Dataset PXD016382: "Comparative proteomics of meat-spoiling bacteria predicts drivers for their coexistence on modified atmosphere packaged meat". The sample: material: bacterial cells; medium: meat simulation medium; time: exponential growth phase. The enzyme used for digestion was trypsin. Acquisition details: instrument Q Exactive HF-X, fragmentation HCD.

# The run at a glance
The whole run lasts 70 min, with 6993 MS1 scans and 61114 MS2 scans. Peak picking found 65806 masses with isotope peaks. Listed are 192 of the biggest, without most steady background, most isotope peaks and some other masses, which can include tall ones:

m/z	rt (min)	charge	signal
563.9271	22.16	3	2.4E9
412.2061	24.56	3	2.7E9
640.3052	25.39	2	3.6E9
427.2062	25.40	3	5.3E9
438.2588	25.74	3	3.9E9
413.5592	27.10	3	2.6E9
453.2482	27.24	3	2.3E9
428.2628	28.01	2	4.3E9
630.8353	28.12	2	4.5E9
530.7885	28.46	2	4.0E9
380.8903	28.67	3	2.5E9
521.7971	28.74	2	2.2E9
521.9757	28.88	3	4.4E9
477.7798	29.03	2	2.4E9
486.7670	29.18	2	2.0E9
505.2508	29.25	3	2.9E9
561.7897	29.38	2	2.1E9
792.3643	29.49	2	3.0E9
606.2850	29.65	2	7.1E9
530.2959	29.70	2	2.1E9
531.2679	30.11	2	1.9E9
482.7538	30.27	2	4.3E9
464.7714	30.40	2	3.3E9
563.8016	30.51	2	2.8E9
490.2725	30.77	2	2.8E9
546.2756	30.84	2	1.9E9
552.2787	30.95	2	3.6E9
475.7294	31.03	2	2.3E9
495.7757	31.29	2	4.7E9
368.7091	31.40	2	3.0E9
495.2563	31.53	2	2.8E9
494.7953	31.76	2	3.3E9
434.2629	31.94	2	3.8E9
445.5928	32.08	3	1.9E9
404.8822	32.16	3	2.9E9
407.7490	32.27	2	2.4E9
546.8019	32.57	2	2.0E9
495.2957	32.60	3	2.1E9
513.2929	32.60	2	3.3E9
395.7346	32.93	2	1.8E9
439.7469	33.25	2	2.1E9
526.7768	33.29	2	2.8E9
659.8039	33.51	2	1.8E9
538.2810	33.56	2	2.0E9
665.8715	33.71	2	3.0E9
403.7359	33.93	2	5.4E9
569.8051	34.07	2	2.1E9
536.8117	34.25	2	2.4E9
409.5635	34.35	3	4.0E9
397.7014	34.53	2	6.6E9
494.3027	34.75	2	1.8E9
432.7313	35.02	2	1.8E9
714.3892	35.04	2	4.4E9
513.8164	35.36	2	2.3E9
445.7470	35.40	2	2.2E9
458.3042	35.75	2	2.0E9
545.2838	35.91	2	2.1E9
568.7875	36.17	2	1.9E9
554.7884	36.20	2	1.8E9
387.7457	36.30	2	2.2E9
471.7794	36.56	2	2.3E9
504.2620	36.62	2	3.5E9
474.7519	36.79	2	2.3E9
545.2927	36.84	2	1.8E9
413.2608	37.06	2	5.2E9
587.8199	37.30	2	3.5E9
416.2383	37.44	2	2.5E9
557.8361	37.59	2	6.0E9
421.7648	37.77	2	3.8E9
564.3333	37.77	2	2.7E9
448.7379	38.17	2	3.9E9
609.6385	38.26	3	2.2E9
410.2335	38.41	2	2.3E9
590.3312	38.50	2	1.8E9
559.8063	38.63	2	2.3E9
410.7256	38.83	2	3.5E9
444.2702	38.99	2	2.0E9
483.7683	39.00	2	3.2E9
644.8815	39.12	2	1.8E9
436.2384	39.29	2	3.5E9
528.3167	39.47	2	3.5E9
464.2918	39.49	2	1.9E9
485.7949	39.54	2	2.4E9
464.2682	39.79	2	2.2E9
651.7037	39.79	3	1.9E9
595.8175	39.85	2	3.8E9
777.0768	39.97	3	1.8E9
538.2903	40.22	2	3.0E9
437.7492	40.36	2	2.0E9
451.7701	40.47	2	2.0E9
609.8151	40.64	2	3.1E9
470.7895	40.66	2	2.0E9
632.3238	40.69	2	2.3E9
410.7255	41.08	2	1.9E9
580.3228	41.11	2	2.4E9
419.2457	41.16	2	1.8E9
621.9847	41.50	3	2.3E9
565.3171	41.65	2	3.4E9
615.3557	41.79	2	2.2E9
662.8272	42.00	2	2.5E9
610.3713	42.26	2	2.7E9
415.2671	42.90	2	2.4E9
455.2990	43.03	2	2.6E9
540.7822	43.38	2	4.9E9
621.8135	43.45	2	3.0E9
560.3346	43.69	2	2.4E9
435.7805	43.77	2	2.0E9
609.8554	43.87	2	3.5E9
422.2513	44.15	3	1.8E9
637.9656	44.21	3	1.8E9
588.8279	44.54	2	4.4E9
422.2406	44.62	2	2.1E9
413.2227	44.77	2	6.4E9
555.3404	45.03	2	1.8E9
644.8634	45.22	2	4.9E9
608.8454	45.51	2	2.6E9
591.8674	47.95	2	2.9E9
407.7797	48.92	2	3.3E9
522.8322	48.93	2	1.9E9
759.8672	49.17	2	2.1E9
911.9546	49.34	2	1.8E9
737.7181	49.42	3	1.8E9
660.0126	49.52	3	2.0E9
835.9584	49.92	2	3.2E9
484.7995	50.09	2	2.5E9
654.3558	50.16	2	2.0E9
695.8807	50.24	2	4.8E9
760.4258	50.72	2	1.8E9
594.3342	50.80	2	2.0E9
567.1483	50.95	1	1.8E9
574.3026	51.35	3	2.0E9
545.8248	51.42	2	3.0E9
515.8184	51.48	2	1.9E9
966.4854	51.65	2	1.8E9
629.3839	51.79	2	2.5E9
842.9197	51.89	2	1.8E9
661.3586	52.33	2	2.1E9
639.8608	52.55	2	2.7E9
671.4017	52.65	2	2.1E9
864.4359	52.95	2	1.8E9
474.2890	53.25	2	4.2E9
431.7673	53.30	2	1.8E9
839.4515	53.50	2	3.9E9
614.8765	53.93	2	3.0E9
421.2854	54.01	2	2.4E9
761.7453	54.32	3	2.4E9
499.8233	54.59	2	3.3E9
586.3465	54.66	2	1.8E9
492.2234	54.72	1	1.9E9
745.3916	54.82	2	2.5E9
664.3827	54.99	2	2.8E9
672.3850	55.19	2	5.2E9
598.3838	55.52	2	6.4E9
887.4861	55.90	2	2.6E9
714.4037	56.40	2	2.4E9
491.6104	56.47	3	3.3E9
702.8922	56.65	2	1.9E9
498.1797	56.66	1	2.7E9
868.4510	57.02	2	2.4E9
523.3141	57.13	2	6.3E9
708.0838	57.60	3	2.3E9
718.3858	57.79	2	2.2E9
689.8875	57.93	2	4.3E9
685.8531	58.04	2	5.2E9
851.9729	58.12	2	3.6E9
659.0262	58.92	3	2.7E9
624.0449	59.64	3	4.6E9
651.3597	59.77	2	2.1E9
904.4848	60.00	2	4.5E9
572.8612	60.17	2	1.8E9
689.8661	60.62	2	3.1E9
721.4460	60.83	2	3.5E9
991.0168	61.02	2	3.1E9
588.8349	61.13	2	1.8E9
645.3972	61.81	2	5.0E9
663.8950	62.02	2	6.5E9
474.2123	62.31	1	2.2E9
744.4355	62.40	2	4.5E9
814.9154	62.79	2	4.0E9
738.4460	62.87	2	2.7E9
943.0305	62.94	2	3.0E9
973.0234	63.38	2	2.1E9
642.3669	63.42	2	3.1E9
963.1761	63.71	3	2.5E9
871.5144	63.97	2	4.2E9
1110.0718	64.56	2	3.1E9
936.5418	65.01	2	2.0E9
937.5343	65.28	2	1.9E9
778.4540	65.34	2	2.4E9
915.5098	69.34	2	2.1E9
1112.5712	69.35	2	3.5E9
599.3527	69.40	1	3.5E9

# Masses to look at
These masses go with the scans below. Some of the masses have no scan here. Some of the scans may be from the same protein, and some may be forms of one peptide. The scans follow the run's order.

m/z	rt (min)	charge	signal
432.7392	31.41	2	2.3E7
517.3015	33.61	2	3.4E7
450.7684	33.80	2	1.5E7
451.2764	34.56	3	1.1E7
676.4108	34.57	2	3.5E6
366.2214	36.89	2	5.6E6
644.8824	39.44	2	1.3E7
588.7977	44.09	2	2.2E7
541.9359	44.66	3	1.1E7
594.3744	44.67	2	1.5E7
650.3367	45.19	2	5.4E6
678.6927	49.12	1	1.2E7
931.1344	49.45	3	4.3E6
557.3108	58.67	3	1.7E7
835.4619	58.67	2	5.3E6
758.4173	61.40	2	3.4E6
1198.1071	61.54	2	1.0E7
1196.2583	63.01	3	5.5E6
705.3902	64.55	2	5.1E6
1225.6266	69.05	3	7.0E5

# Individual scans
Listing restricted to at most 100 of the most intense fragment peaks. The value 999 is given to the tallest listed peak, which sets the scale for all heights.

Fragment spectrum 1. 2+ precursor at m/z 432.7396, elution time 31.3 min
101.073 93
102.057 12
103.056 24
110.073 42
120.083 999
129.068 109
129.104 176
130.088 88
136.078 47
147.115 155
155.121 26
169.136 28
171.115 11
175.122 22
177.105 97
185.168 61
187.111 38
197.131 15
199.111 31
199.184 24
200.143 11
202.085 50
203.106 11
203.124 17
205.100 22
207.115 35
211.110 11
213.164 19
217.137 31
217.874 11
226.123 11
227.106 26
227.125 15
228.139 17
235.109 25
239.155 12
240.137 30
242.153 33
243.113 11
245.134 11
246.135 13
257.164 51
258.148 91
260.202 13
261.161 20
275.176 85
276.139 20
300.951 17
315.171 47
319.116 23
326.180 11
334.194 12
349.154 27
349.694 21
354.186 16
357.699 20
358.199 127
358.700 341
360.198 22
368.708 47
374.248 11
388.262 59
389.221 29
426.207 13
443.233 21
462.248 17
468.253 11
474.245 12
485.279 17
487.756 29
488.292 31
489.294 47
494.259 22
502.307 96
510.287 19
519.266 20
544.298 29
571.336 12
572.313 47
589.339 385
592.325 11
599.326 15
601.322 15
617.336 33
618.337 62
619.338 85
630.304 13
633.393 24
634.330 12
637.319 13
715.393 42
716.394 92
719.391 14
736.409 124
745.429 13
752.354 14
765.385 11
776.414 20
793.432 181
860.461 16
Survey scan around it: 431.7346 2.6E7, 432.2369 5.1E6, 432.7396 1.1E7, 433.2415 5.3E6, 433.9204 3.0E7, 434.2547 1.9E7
Assigned peaks: 147.115 is y1 +K; 275.176 is y2 +Q; 388.262 is y3 +L; 502.307 is y4 +N; 589.339 is y5 +S; 736.409 is y6 +F; 368.708 is y6 2+; 793.432 is y7 +G; 129.068 is b2 +AG; 276.139 is b3 +F; 129.104 is y1-H2O; 130.088 is y1-NH3; 257.164 is y2-H2O; 258.148 is y2-NH3; 485.279 is y4-NH3; 572.313 is y5-NH3; 360.198 is y6-NH3 2+; 101.073 is a2; 177.105 is int GF-CO; 200.143 is int NL-CO; 202.085 is int SN; 205.100 is int GF; 207.115 is int FS-CO; 228.139 is int NL; 235.109 is int FS; 242.153 is int LQ; 315.171 is int SNL; 349.154 is int FSN; 443.233 is int SNLQ; 120.083 is imm. F
Assignment: AGFSNLQK
Confidence in the match: 99%
Alternatives: -

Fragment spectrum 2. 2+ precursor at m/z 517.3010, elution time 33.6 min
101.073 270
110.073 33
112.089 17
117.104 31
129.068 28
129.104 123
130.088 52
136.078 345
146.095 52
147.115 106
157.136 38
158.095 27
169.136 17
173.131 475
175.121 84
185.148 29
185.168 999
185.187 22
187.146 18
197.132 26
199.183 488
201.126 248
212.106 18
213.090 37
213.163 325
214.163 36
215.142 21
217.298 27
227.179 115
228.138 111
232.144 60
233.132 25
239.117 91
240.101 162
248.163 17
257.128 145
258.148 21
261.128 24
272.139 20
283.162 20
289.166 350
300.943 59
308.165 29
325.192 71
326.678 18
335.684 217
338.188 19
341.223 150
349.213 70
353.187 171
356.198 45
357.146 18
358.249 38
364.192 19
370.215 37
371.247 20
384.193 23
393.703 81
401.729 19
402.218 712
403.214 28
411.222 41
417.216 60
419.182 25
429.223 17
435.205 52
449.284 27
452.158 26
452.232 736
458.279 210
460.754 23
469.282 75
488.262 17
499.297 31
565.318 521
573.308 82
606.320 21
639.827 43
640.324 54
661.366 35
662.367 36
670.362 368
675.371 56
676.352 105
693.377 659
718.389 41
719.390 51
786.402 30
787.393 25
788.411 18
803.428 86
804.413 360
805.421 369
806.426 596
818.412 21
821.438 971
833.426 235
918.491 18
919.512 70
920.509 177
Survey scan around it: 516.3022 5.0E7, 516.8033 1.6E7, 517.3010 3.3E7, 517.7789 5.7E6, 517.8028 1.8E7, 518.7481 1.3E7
Assigned peaks: 175.121 is y1 +R; 232.144 is y2 +G; 289.166 is y3 +G; 452.232 is y4 +Y; 565.318 is y5 +I; 283.162 is y5 2+; 693.377 is y6 +Q; 821.438 is y7 +Q; 411.222 is y7 2+; 920.509 is y8 +V; 460.754 is y8 2+; 213.163 is b2 +IV; 341.223 is b3 +Q; 469.282 is b4 +Q; 158.095 is y1-NH3; 272.139 is y3-NH3; 435.205 is y4-NH3; 676.352 is y6-NH3; 804.413 is y7-NH3; 185.168 is a2; 228.138 is int VQ; 257.128 is int QQ; 356.198 is int VQQ; 370.215 is int QQI; 101.073 is imm. Q; 112.089 is imm. R-NH3; 136.078 is imm. Y; 805.421 is y7-NH3 M+1
Assignment: IVQQIYGGR
Confidence in the match: 99%
Alternatives: -
Apparently also in the isolation window: TVYPDSPVR (2+, m/z 517.28): 201.126 is b2; 364.192 is b3; 371.247 is y3; 458.279 is y4; 573.308 is y5; 670.362 is y6; 833.426 is y7

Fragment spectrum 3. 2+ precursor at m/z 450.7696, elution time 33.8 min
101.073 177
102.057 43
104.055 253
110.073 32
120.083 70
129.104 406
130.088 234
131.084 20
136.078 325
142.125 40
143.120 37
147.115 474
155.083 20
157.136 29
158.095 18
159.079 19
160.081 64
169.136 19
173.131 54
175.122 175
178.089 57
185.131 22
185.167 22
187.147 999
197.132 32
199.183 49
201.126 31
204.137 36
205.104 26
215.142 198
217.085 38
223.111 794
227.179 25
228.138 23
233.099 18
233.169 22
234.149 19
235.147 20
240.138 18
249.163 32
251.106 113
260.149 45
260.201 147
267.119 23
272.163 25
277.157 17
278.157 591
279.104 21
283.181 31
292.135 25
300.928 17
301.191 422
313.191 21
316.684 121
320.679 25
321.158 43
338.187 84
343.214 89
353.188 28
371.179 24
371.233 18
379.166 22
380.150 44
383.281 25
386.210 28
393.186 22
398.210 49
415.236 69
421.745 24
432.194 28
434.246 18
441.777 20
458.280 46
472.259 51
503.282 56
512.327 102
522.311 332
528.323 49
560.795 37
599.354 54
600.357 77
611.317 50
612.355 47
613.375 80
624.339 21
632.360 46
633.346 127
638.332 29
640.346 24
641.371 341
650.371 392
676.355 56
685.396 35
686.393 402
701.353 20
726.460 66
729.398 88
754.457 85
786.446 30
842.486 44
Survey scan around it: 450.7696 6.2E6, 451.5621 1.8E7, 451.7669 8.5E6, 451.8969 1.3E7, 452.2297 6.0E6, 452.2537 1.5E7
Assigned peaks: 147.115 is y1 +K; 204.137 is y2 +G; 301.191 is y3 +P; 415.236 is y4 +N; 528.323 is y5 +L; 686.393 is y7 +SA; 215.142 is b2 +TL; 129.104 is y1-H2O; 130.088 is y1-NH3; 283.181 is y3-H2O; 398.210 is y4-NH3; 197.132 is b2-H2O; 187.147 is a2; 272.163 is int LSA; 386.210 is int SALN
Assignment: TLSALNPGK
Confidence in the match: 99%
Alternatives: -
Apparently also in the isolation window: MTDYLEKEPAR (3+, m/z 451.56): 175.122 is y1; 233.099 is b2; 343.214 is y3; 472.259 is y4; 600.357 is y5; 729.398 is y6; 842.486 is y7

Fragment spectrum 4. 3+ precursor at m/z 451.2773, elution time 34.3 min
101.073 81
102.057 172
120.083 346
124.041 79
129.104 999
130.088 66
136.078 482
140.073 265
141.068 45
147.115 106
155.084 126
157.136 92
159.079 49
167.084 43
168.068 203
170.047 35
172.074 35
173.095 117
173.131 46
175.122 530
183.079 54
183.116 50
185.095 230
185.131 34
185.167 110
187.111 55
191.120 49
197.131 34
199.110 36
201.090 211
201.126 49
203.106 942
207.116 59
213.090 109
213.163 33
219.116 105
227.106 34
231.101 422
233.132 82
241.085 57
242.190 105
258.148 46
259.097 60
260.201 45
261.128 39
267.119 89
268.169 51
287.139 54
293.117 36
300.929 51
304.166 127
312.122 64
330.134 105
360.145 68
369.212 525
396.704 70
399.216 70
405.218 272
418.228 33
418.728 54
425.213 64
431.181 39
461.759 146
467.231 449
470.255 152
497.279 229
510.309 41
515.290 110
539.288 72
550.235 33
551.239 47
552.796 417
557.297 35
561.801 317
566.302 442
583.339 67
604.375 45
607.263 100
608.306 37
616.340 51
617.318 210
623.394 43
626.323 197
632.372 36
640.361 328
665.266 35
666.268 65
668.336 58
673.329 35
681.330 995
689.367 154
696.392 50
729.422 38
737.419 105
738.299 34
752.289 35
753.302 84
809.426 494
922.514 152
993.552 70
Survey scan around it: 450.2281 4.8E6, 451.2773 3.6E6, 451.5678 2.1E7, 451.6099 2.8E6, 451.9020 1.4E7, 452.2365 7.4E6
Assigned peaks: 147.115 is y1 +K; 418.228 is y4 +EAA; 515.290 is y5 +P; 258.148 is y5 2+; 616.340 is y6 +T; 729.422 is y7 +L; 510.309 is b5; 623.394 is b6 +I; 129.104 is y1-H2O; 130.088 is y1-NH3; 201.126 is y2-NH3; 497.279 is y5-H2O; 101.073 is imm. Q; 102.057 is imm. E
Assignment: GQKPVILTPEAAK
Confidence in the match: 90%
Alternatives: -
Apparently also in the isolation window: TEEALKDVYER (3+, m/z 451.57): 175.122 is y1; 231.101 is b2; 304.166 is y2; 360.145 is b3; 431.181 is b4; 467.231 is y3; 566.302 is y4; 681.330 is y5; 809.426 is y6; 922.514 is y7; 993.552 is y8

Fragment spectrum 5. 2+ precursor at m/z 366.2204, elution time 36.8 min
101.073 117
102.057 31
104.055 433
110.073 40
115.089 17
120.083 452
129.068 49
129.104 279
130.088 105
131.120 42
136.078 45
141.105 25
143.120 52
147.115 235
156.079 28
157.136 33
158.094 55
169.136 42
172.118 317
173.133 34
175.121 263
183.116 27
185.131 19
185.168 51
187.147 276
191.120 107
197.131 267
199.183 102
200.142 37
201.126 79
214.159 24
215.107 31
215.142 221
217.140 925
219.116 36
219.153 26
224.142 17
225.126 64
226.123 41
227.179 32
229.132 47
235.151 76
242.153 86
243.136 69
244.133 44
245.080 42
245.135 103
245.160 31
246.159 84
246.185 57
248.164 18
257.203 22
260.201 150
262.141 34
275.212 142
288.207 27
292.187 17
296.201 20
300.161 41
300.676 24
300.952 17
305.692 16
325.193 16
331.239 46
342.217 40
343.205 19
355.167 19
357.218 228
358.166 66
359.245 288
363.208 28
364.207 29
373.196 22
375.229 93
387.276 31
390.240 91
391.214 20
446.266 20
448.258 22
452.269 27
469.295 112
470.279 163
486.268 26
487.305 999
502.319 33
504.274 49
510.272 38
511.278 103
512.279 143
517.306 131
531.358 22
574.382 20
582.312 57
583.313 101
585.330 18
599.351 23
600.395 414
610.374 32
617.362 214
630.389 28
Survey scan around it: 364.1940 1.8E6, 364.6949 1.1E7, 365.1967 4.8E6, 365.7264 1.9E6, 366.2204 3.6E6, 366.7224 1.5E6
Assigned peaks: 147.115 is y1 +K; 262.141 is y2 +D; 375.229 is y3 +L; 446.266 is y4 +A; 517.306 is y5 +A; 630.389 is y6 +L; 215.142 is b2 +TL; 357.218 is b4 +AA; 585.330 is b6 +LD; 129.104 is y1-H2O; 130.088 is y1-NH3; 244.133 is y2-H2O; 197.131 is b2-H2O; 187.147 is a2
Assignment: TLAALDK
Confidence in the match: 85%
Alternatives: none of these [15%]

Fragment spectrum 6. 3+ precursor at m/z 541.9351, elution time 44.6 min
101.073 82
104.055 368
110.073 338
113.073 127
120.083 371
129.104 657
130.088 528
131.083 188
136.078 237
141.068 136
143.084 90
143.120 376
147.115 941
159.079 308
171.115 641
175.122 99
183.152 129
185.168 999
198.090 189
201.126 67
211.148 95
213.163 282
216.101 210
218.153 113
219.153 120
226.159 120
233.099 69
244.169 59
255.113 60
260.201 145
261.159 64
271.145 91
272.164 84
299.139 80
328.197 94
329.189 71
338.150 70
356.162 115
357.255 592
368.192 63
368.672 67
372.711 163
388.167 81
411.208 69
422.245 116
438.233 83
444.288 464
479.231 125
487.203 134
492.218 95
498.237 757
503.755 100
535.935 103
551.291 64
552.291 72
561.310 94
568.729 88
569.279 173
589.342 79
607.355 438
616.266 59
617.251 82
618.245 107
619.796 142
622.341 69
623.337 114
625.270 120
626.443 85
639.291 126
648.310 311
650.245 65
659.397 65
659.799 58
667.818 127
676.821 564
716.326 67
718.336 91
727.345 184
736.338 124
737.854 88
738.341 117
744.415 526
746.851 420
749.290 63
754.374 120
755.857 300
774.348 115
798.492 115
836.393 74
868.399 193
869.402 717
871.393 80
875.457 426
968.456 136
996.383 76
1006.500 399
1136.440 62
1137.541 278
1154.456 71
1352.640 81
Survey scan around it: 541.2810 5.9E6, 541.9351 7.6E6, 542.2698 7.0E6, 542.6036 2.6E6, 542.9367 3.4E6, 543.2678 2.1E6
Assigned peaks: 147.115 is y1 +K; 260.201 is y2 +L; 357.255 is y3 +P; 444.288 is y4 +S; 607.355 is y5 +Y; 744.415 is y6 +H; 372.711 is y6 2+; 875.457 is y7 +M; 438.233 is y7 2+; 1006.500 is y8 +M; 503.755 is y8 2+; 1137.541 is y9 +M; 569.279 is y9 2+; 619.796 is y10 2+ +T; 648.310 is y11 2+ +G; 1352.640 is y12 +G; 676.821 is y12 2+; 727.345 is y13 2+ +T; 755.857 is y14 2+ +G; 171.115 is b2 +LG; 272.164 is b3 +T; 329.189 is b4 +G; 129.104 is y1-H2O; 130.088 is y1-NH3; 589.342 is y5-H2O; 667.818 is y12-H2O 2+; 718.336 is y13-H2O 2+; 746.851 is y14-H2O 2+; 625.270 is b12-H2O 2+; 143.120 is a2; 244.169 is a3; 535.935 is prec-H2O 3+; 131.083 is int GT-CO; 141.068 is int GT-H2O; 159.079 is int GT; 183.152 is int PL-CO; 198.090 is int GTG-H2O; 211.148 is int PL; 216.101 is int GTG; 233.099 is int TM; 388.167 is int HYS; 104.055 is imm. M; 110.073 is imm. H; 136.078 is imm. Y
Assignment: LGTGGTMMMHYSPLK
Confidence in the match: 99%
Alternatives: -

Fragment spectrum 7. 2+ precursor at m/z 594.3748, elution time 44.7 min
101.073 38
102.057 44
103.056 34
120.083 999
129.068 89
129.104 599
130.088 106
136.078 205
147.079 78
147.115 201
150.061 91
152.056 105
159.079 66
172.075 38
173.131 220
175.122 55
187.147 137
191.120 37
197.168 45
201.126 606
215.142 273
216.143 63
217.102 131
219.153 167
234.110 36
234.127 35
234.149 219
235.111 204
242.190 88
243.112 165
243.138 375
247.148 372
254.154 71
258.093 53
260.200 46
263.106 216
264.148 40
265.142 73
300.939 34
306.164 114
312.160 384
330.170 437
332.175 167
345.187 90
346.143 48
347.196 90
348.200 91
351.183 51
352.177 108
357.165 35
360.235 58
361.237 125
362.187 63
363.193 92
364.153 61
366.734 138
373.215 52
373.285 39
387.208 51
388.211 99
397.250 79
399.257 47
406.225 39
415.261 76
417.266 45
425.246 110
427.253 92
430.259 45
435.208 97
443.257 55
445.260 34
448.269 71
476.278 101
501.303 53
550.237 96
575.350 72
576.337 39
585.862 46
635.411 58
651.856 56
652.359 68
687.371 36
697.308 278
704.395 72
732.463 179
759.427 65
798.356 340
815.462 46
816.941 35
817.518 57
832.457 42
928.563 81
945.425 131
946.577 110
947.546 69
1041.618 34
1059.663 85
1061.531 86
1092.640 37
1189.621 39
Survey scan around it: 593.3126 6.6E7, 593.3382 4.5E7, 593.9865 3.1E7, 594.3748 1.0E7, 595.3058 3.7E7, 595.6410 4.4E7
Assigned peaks: 147.115 is y1 +K; 260.200 is y2 +I; 373.285 is y3 +L; 817.518 is y7; 242.190 is b2 +KL; 815.462 is b7; 129.104 is y1-H2O; 130.088 is y1-NH3; 585.862 is prec-NH3 2+; 102.057 is imm. E
Assignment: KLETTLELIK
Confidence in the match: 90%
Alternatives: -
Apparently also in the isolation window: AGNFTFDEMR (2+, m/z 594.27): 129.068 is b2; 175.122 is y1; 243.112 is b3; 306.164 is y2; 435.208 is y3; 550.237 is y4; 697.308 is y5; 798.356 is y6; 945.425 is y7

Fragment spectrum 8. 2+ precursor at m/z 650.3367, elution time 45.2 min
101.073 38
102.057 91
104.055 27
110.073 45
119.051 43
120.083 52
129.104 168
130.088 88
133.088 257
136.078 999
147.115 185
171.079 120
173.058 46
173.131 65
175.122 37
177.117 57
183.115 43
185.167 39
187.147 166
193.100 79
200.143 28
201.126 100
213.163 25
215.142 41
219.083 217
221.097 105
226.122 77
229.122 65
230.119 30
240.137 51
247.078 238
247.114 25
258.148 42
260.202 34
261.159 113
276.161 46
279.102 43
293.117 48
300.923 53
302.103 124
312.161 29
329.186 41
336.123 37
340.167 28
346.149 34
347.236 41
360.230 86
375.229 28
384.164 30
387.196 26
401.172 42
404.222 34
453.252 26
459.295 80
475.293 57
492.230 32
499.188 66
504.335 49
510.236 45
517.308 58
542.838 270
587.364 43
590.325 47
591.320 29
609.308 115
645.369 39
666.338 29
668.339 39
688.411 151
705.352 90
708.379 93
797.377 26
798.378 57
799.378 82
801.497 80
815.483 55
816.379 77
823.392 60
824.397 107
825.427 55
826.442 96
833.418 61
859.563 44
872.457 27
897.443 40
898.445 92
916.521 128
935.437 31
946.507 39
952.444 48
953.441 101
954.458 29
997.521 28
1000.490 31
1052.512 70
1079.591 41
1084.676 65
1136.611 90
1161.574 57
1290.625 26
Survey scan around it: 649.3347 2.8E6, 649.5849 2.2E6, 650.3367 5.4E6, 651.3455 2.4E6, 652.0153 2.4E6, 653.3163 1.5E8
Assigned peaks: 147.115 is y1 +K; 261.159 is y2 +N; 360.230 is y3 +V; 459.295 is y4 +V; 587.364 is y5 +Q; 688.411 is y6 +T; 801.497 is y7 +L; 916.521 is y8 +D; 1079.591 is y9 +Y; 1136.611 is y10 +G; 221.097 is b2 +YG; 384.164 is b3 +Y; 499.188 is b4 +D; 129.104 is y1-H2O; 130.088 is y1-NH3; 193.100 is a2; 329.186 is int TQV; 336.123 is int GYD; 101.073 is imm. Q; 136.078 is imm. Y
Assignment: YGYDLTQVVNK
Confidence in the match: 90%
Alternatives: -

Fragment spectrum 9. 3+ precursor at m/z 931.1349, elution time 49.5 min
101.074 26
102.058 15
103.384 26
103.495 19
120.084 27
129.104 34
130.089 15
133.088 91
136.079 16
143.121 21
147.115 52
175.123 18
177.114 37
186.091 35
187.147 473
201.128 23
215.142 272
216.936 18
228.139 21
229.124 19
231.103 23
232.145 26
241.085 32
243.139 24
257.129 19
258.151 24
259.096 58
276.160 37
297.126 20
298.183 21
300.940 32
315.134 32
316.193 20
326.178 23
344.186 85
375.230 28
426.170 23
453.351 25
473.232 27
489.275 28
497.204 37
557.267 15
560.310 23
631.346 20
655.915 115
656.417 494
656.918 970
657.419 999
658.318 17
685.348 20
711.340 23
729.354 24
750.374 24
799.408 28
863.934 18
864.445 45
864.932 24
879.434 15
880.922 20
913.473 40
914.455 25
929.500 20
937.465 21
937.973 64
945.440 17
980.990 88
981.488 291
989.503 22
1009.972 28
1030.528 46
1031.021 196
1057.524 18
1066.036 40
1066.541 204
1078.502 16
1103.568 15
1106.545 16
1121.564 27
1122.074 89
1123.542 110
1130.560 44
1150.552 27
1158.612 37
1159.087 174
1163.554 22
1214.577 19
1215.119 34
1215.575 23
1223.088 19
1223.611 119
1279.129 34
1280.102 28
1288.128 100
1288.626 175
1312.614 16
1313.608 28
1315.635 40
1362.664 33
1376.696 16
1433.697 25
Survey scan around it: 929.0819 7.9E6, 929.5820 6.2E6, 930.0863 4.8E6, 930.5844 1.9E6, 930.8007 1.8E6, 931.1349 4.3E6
Assigned peaks: nothing assigned
Assignment: not identified

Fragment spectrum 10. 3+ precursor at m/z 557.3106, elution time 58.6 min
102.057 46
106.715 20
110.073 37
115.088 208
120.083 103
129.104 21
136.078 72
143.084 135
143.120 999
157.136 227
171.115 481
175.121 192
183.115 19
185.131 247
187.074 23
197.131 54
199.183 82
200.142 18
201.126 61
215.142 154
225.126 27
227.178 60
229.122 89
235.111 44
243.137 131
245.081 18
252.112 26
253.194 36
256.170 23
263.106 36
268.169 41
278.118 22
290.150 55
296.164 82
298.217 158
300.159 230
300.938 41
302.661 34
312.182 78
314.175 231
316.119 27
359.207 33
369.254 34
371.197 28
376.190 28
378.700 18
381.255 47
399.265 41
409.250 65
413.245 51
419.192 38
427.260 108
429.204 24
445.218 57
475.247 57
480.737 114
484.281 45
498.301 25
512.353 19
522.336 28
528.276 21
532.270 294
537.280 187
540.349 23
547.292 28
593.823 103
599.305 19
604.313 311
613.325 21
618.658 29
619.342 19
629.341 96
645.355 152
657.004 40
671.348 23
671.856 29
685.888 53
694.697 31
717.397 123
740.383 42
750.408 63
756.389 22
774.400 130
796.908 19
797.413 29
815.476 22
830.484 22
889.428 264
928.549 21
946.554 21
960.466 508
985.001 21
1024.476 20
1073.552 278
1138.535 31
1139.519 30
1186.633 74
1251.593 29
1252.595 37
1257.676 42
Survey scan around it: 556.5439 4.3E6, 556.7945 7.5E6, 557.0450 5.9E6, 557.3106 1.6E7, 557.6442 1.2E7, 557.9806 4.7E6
Assigned peaks: 175.121 is y1 +R; 312.182 is y2 +H; 475.247 is y3 +Y; 532.270 is y4 +G; 645.355 is y5 +L; 774.400 is y6 +E; 889.428 is y7 +D; 445.218 is y7 2+; 960.466 is y8 +A; 480.737 is y8 2+; 1073.552 is y9 +L; 537.280 is y9 2+; 1186.633 is y10 +L; 593.823 is y10 2+; 1257.676 is y11 +A; 629.341 is y11 2+; 685.888 is y12 2+ +L; 750.408 is y13 2+ +E; 171.115 is b2 +AV; 300.159 is b3 +E; 413.245 is b4 +L; 484.281 is b5 +A; 756.389 is y6-H2O; 378.700 is y6-H2O 2+; 528.276 is y9-H2O 2+; 143.120 is a2; 157.136 is int LA-CO; 185.131 is int LA; 187.074 is int AD; 199.183 is int LL-CO; 201.126 is int VE-CO; 215.142 is int EL-CO; 225.126 is int EL-H2O; 227.178 is int LL; 229.122 is int VE; 243.137 is int EL; 245.081 is int DE; 296.164 is int ELA-H2O; 298.217 is int LAL; 314.175 is int ELA; 316.119 is int ADE; 369.254 is int ALLA; 427.260 is int ELAL; 429.204 is int LADE; 102.057 is imm. E; 110.073 is imm. H; 136.078 is imm. Y
Assignment: AVELALLADELGYHR
Confidence in the match: 99%
Alternatives: -
Apparently also in the isolation window: AALDFLNHSFYNLIGKEDR (4+, m/z 556.54): 143.084 is b2; 256.170 is b3; 290.150 is y2; 371.197 is b4; 419.192 is y3; 547.292 is y4; 604.313 is y5; 717.397 is y6; 830.484 is y7

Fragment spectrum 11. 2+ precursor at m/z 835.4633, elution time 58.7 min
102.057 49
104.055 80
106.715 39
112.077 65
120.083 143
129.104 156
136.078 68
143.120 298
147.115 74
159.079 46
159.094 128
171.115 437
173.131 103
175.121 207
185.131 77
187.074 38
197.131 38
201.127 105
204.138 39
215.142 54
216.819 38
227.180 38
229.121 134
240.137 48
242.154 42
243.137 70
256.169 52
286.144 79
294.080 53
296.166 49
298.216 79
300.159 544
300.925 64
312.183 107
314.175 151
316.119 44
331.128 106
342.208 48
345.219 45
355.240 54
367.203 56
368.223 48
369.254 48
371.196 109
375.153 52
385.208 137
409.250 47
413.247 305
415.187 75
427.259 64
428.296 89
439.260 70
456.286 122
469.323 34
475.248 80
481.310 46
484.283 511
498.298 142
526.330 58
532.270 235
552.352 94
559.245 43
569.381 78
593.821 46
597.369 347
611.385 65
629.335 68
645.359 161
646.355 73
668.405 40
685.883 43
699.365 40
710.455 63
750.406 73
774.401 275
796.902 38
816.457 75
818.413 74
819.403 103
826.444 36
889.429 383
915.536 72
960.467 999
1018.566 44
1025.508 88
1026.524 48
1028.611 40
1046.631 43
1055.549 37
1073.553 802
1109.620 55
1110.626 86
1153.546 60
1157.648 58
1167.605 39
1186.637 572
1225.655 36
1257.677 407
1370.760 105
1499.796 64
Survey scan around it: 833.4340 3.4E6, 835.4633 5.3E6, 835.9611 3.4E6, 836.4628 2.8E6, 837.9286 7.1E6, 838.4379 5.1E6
Same neutral mass as scan 10, at another charge and at about the same time. The peaks in common include scan 10's y7, y8, y9, y10, y10 2+, y11, y12 2+ and y13 2+.
Assigned peaks: 175.121 is y1 +R; 312.183 is y2 +H; 475.248 is y3 +Y; 532.270 is y4 +G; 645.359 is y5 +L; 774.401 is y6 +E; 889.429 is y7 +D; 960.467 is y8 +A; 1073.553 is y9 +L; 1186.637 is y10 +L; 593.821 is y10 2+; 1257.677 is y11 +A; 1370.760 is y12 +L; 685.883 is y12 2+; 1499.796 is y13 +E; 750.406 is y13 2+; 171.115 is b2 +AV; 300.159 is b3 +E; 413.247 is b4 +L; 484.283 is b5 +A; 597.369 is b6 +L; 710.455 is b7 +L; 1055.549 is y9-H2O; 143.120 is a2; 456.286 is a5; 159.079 is int AD-CO; 185.131 is int LA; 187.074 is int AD; 201.127 is int VE-CO; 215.142 is int EL-CO; 227.180 is int LL; 229.121 is int VE; 243.137 is int EL; 296.166 is int ELA-H2O; 298.216 is int LAL; 314.175 is int ELA; 316.119 is int ADE; 342.208 is int VEL; 369.254 is int ALLA; 415.187 is int DELG; 427.259 is int ELAL; 102.057 is imm. E; 136.078 is imm. Y
Assignment: AVELALLADELGYHR
Confidence in the match: 99%
Alternatives: -

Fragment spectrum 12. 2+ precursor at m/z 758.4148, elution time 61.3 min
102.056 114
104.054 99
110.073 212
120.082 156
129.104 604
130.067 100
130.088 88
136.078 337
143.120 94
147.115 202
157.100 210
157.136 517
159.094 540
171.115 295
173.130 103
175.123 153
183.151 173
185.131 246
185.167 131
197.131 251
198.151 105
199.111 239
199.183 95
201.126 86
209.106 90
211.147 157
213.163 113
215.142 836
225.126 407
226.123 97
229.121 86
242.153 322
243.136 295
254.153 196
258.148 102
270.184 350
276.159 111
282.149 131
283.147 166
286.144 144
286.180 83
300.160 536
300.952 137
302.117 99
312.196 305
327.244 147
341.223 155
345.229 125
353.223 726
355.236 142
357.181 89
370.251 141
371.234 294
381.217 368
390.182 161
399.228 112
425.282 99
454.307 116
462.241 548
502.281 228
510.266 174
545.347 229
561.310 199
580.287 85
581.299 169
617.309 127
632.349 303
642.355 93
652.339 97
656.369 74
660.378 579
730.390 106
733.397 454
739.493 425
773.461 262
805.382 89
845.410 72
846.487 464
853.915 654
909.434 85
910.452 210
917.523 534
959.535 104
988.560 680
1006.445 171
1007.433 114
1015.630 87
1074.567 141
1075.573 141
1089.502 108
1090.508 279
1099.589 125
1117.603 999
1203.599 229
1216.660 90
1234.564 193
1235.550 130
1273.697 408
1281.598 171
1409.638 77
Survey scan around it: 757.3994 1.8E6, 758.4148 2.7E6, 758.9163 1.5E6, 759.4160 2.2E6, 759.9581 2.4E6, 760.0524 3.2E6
Assigned peaks: 147.115 is y1 +K; 276.159 is y2 +E; 462.241 is y3 +W; 561.310 is y4 +V; 632.349 is y5 +A; 733.397 is y6 +T; 846.487 is y7 +L; 917.523 is y8 +A; 988.560 is y9 +A; 1117.603 is y10 +E; 1273.697 is y12 +GV; 243.136 is b2 +EL; 300.160 is b3 +G; 399.228 is b4 +V; 129.104 is y1-H2O; 130.088 is y1-NH3; 258.148 is y2-H2O; 1099.589 is y10-H2O; 225.126 is b2-H2O; 282.149 is b3-H2O; 381.217 is b4-H2O; 510.266 is b5-H2O; 581.299 is b6-H2O; 652.339 is b7-H2O; 102.056 is a1; 215.142 is a2; 371.234 is a4; 270.184 is int LGV; 286.144 is int GVE; 286.180 is int ALT; 357.181 is int GVEA; 159.094 is imm. W
Assignment: ELGVEAALTAVWEK
Confidence in the match: 99%
Alternatives: -

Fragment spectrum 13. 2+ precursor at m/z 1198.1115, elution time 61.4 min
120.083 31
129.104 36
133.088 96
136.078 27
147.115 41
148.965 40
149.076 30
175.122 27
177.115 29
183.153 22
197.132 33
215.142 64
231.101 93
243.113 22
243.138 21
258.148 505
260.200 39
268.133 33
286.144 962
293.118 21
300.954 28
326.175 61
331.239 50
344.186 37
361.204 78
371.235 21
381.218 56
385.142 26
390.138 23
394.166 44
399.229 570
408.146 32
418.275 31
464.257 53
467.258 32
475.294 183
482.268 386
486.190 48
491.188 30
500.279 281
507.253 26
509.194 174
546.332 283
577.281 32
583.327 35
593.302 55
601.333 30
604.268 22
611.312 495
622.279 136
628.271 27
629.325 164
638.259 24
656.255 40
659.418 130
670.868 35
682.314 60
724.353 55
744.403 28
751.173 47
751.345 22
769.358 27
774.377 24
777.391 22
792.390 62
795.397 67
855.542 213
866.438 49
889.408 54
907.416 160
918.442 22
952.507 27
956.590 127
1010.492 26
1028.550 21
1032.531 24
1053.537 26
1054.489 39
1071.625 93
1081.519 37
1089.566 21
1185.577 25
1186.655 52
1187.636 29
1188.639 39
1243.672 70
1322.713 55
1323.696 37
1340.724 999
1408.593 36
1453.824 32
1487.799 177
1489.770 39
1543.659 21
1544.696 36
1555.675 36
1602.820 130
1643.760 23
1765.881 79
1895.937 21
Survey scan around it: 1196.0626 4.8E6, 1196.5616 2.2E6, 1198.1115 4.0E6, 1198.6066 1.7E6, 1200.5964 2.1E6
Assigned peaks: nothing assigned
Assignment: none found

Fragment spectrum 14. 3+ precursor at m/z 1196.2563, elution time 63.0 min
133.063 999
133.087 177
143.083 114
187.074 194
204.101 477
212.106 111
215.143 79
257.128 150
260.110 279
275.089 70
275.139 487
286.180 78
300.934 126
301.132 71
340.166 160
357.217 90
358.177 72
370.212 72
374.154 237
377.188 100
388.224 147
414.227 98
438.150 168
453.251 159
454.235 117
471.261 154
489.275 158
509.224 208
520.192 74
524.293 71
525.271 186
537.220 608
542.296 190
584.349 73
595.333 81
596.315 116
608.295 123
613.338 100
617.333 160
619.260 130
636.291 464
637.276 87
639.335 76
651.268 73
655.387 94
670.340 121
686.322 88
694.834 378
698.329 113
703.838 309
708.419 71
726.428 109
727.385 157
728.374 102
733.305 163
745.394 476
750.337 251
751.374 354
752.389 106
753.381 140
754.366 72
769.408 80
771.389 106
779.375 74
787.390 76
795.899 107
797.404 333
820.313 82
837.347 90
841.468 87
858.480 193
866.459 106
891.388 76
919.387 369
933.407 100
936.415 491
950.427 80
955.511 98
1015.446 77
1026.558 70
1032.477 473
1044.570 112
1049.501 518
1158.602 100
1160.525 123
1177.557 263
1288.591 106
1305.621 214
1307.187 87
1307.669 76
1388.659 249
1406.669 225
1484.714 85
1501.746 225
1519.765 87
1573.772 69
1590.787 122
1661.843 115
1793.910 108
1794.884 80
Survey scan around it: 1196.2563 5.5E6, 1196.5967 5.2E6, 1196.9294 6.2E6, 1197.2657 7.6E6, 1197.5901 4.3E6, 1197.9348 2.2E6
Assigned peaks: nothing assigned
Assignment: no reliable match

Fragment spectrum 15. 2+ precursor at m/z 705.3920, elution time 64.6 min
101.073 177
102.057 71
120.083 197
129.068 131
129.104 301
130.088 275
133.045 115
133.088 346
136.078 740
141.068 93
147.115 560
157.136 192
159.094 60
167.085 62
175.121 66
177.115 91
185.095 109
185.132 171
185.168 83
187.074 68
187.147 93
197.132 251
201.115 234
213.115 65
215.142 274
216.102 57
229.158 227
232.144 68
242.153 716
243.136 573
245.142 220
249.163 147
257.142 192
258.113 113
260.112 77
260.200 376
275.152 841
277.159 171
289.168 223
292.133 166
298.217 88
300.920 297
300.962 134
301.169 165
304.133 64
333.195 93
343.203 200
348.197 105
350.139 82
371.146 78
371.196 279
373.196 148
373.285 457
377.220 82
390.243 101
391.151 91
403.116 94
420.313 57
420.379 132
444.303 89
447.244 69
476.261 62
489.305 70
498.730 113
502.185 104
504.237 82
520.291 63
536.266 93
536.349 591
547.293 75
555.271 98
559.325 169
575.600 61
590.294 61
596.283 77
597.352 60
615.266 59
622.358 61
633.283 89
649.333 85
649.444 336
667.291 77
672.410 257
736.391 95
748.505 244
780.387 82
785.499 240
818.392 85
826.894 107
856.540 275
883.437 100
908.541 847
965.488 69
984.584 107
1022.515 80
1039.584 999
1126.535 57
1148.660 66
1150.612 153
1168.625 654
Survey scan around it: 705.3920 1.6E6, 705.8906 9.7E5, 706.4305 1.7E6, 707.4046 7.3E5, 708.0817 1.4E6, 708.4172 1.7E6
Assigned peaks: 147.115 is y1 +K; 260.200 is y2 +L; 373.285 is y3 +L; 536.349 is y4 +Y; 649.444 is y5 +L; 748.505 is y6 +V; 908.541 is y7 +C[Carbamidomethyl]; 1039.584 is y8 +M; 520.291 is y8 2+; 1168.625 is y9 +E; 129.068 is b2 +GA; 242.153 is b3 +L; 371.196 is b4 +E; 129.104 is y1-H2O; 130.088 is y1-NH3; 1150.612 is y9-H2O; 101.073 is a2; 343.203 is a4; 373.196 is int C[Carbamidomethyl]VL; 390.243 is int LYL; 391.151 is int MC[Carbamidomethyl]V; 504.237 is int MC[Carbamidomethyl]VL; 102.057 is imm. E; 133.045 is imm. C(cam); 136.078 is imm. Y
Assignment: GALEMC[Carbamidomethyl]VLYLLK
Confidence in the match: 99%
Alternatives: -

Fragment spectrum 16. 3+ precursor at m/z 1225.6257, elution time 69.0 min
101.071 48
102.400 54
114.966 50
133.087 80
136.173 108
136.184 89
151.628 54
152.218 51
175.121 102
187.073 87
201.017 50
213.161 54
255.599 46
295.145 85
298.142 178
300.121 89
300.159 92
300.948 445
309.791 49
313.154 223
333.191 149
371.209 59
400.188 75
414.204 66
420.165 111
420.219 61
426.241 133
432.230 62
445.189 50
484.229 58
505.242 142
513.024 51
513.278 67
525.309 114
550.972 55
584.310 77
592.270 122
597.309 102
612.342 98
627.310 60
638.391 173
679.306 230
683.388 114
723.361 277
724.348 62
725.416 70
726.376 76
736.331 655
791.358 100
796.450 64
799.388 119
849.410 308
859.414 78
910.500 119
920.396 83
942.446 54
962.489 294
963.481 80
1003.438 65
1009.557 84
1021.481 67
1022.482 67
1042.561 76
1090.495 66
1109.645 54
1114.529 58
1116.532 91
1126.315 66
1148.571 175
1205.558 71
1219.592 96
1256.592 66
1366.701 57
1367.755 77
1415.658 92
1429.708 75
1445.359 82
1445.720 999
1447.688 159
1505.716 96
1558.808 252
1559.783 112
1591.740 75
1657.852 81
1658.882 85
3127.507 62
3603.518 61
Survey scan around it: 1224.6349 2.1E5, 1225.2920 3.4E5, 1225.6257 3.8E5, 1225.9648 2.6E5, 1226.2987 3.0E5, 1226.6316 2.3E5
Assigned peaks: 175.121 is y1 +R; 333.191 is y3 +SA; 505.242 is y5 +GD; 592.270 is y6 +S; 679.306 is y7 +S; 736.331 is y8 +G; 849.410 is y9 +L; 962.489 is y10 +L; 1148.571 is y11 +W; 1219.592 is y12 +A; 1445.720 is y14 +PE; 723.361 is y14 2+; 1558.808 is y15 +L; 1657.852 is y16 +V; 1042.561 is y20 2+; 187.073 is b2 +DA; 300.159 is b3 +L; 799.388 is b8; 1090.495 is b10 +YQ; 1591.740 is b15; 1429.708 is y27-H2O 2+; 1415.658 is b13-H2O; 213.161 is int IV; 298.142 is int PEA; 300.121 is int PSD; 371.209 is int AWL; 597.309 is int PEAWL; 101.071 is imm. Q
Assignment: DALPSDSLYQETIASPSQ[Deamidated]IVLPEAWLLGSSGDSAR
Confidence in the match: 50%
Alternatives: DALPSDSLYQETIASPSQIVLPEAWLLGSSGDSAR selected as M+1 [25%]; DALPSDSLYQ[Deamidated]ETIASPSQIVLPEAWLLGSSGDSAR [10%]

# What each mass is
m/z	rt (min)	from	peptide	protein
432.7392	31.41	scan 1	AGFSNLQK	fhs
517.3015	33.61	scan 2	IVQQIYGGR	fhs
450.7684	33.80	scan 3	TLSALNPGK	LLM class flavin-dependent oxidoreductase (A0A2R8A434)
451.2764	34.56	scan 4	GQKPVILTPEAAK	LLM class flavin-dependent oxidoreductase (A0A2R8A434)
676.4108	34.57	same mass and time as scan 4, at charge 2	GQKPVILTPEAAK	LLM class flavin-dependent oxidoreductase (A0A2R8A434)
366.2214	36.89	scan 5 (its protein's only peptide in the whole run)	TLAALDK	Uncharacterized protein (A0AB35FZI3) (rests on one peptide)
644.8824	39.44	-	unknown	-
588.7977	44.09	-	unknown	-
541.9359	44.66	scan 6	LGTGGTMMMHYSPLK	LLM class flavin-dependent oxidoreductase (A0A2R8A434)
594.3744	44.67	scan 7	KLETTLELIK	LLM class flavin-dependent oxidoreductase (A0A2R8A434)
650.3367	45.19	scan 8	YGYDLTQVVNK	PadR family transcriptional regulator (A0AAW8RC44)
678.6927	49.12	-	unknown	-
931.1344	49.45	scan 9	unknown	-
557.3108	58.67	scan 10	AVELALLADELGYHR	LLM class flavin-dependent oxidoreductase (A0A2R8A434)
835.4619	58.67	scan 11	AVELALLADELGYHR	LLM class flavin-dependent oxidoreductase (A0A2R8A434)
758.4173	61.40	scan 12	ELGVEAALTAVWEK	fhs
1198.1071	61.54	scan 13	unknown	-
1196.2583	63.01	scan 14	unknown	-
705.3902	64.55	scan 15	GALEMC[Carbamidomethyl]VLYLLK	PadR family transcriptional regulator (A0AAW8RC44)
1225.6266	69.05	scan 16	DALPSDSLYQETIASPSQ[Deamidated]IVLPEAWLLGSSGDSAR (uncertain)	LLM class flavin-dependent oxidoreductase (A0A2R8A434)

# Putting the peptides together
- Scans 1, 2 and 12: 3 peptides of Formate--tetrahydrofolate ligase (fhs, A0A7Z8CX79). These scans cover residues 356-363, 399-412 and 453-461 of its 558 residues.
- Scans 3, 4, 6, 7, 10, 11 and 16: 6 peptides of LLM class flavin-dependent oxidoreductase (CKN69_04620, A0A2R8A434). These scans cover residues 24-38, 71-85, 92-100, 133-177 and 251-263 of its 330 residues.
- Scans 8 and 15: 2 peptides of PadR family transcriptional regulator (MX635_13235, A0AAW8RC44). These scans cover residues 10-21 and 26-36 of its 114 residues.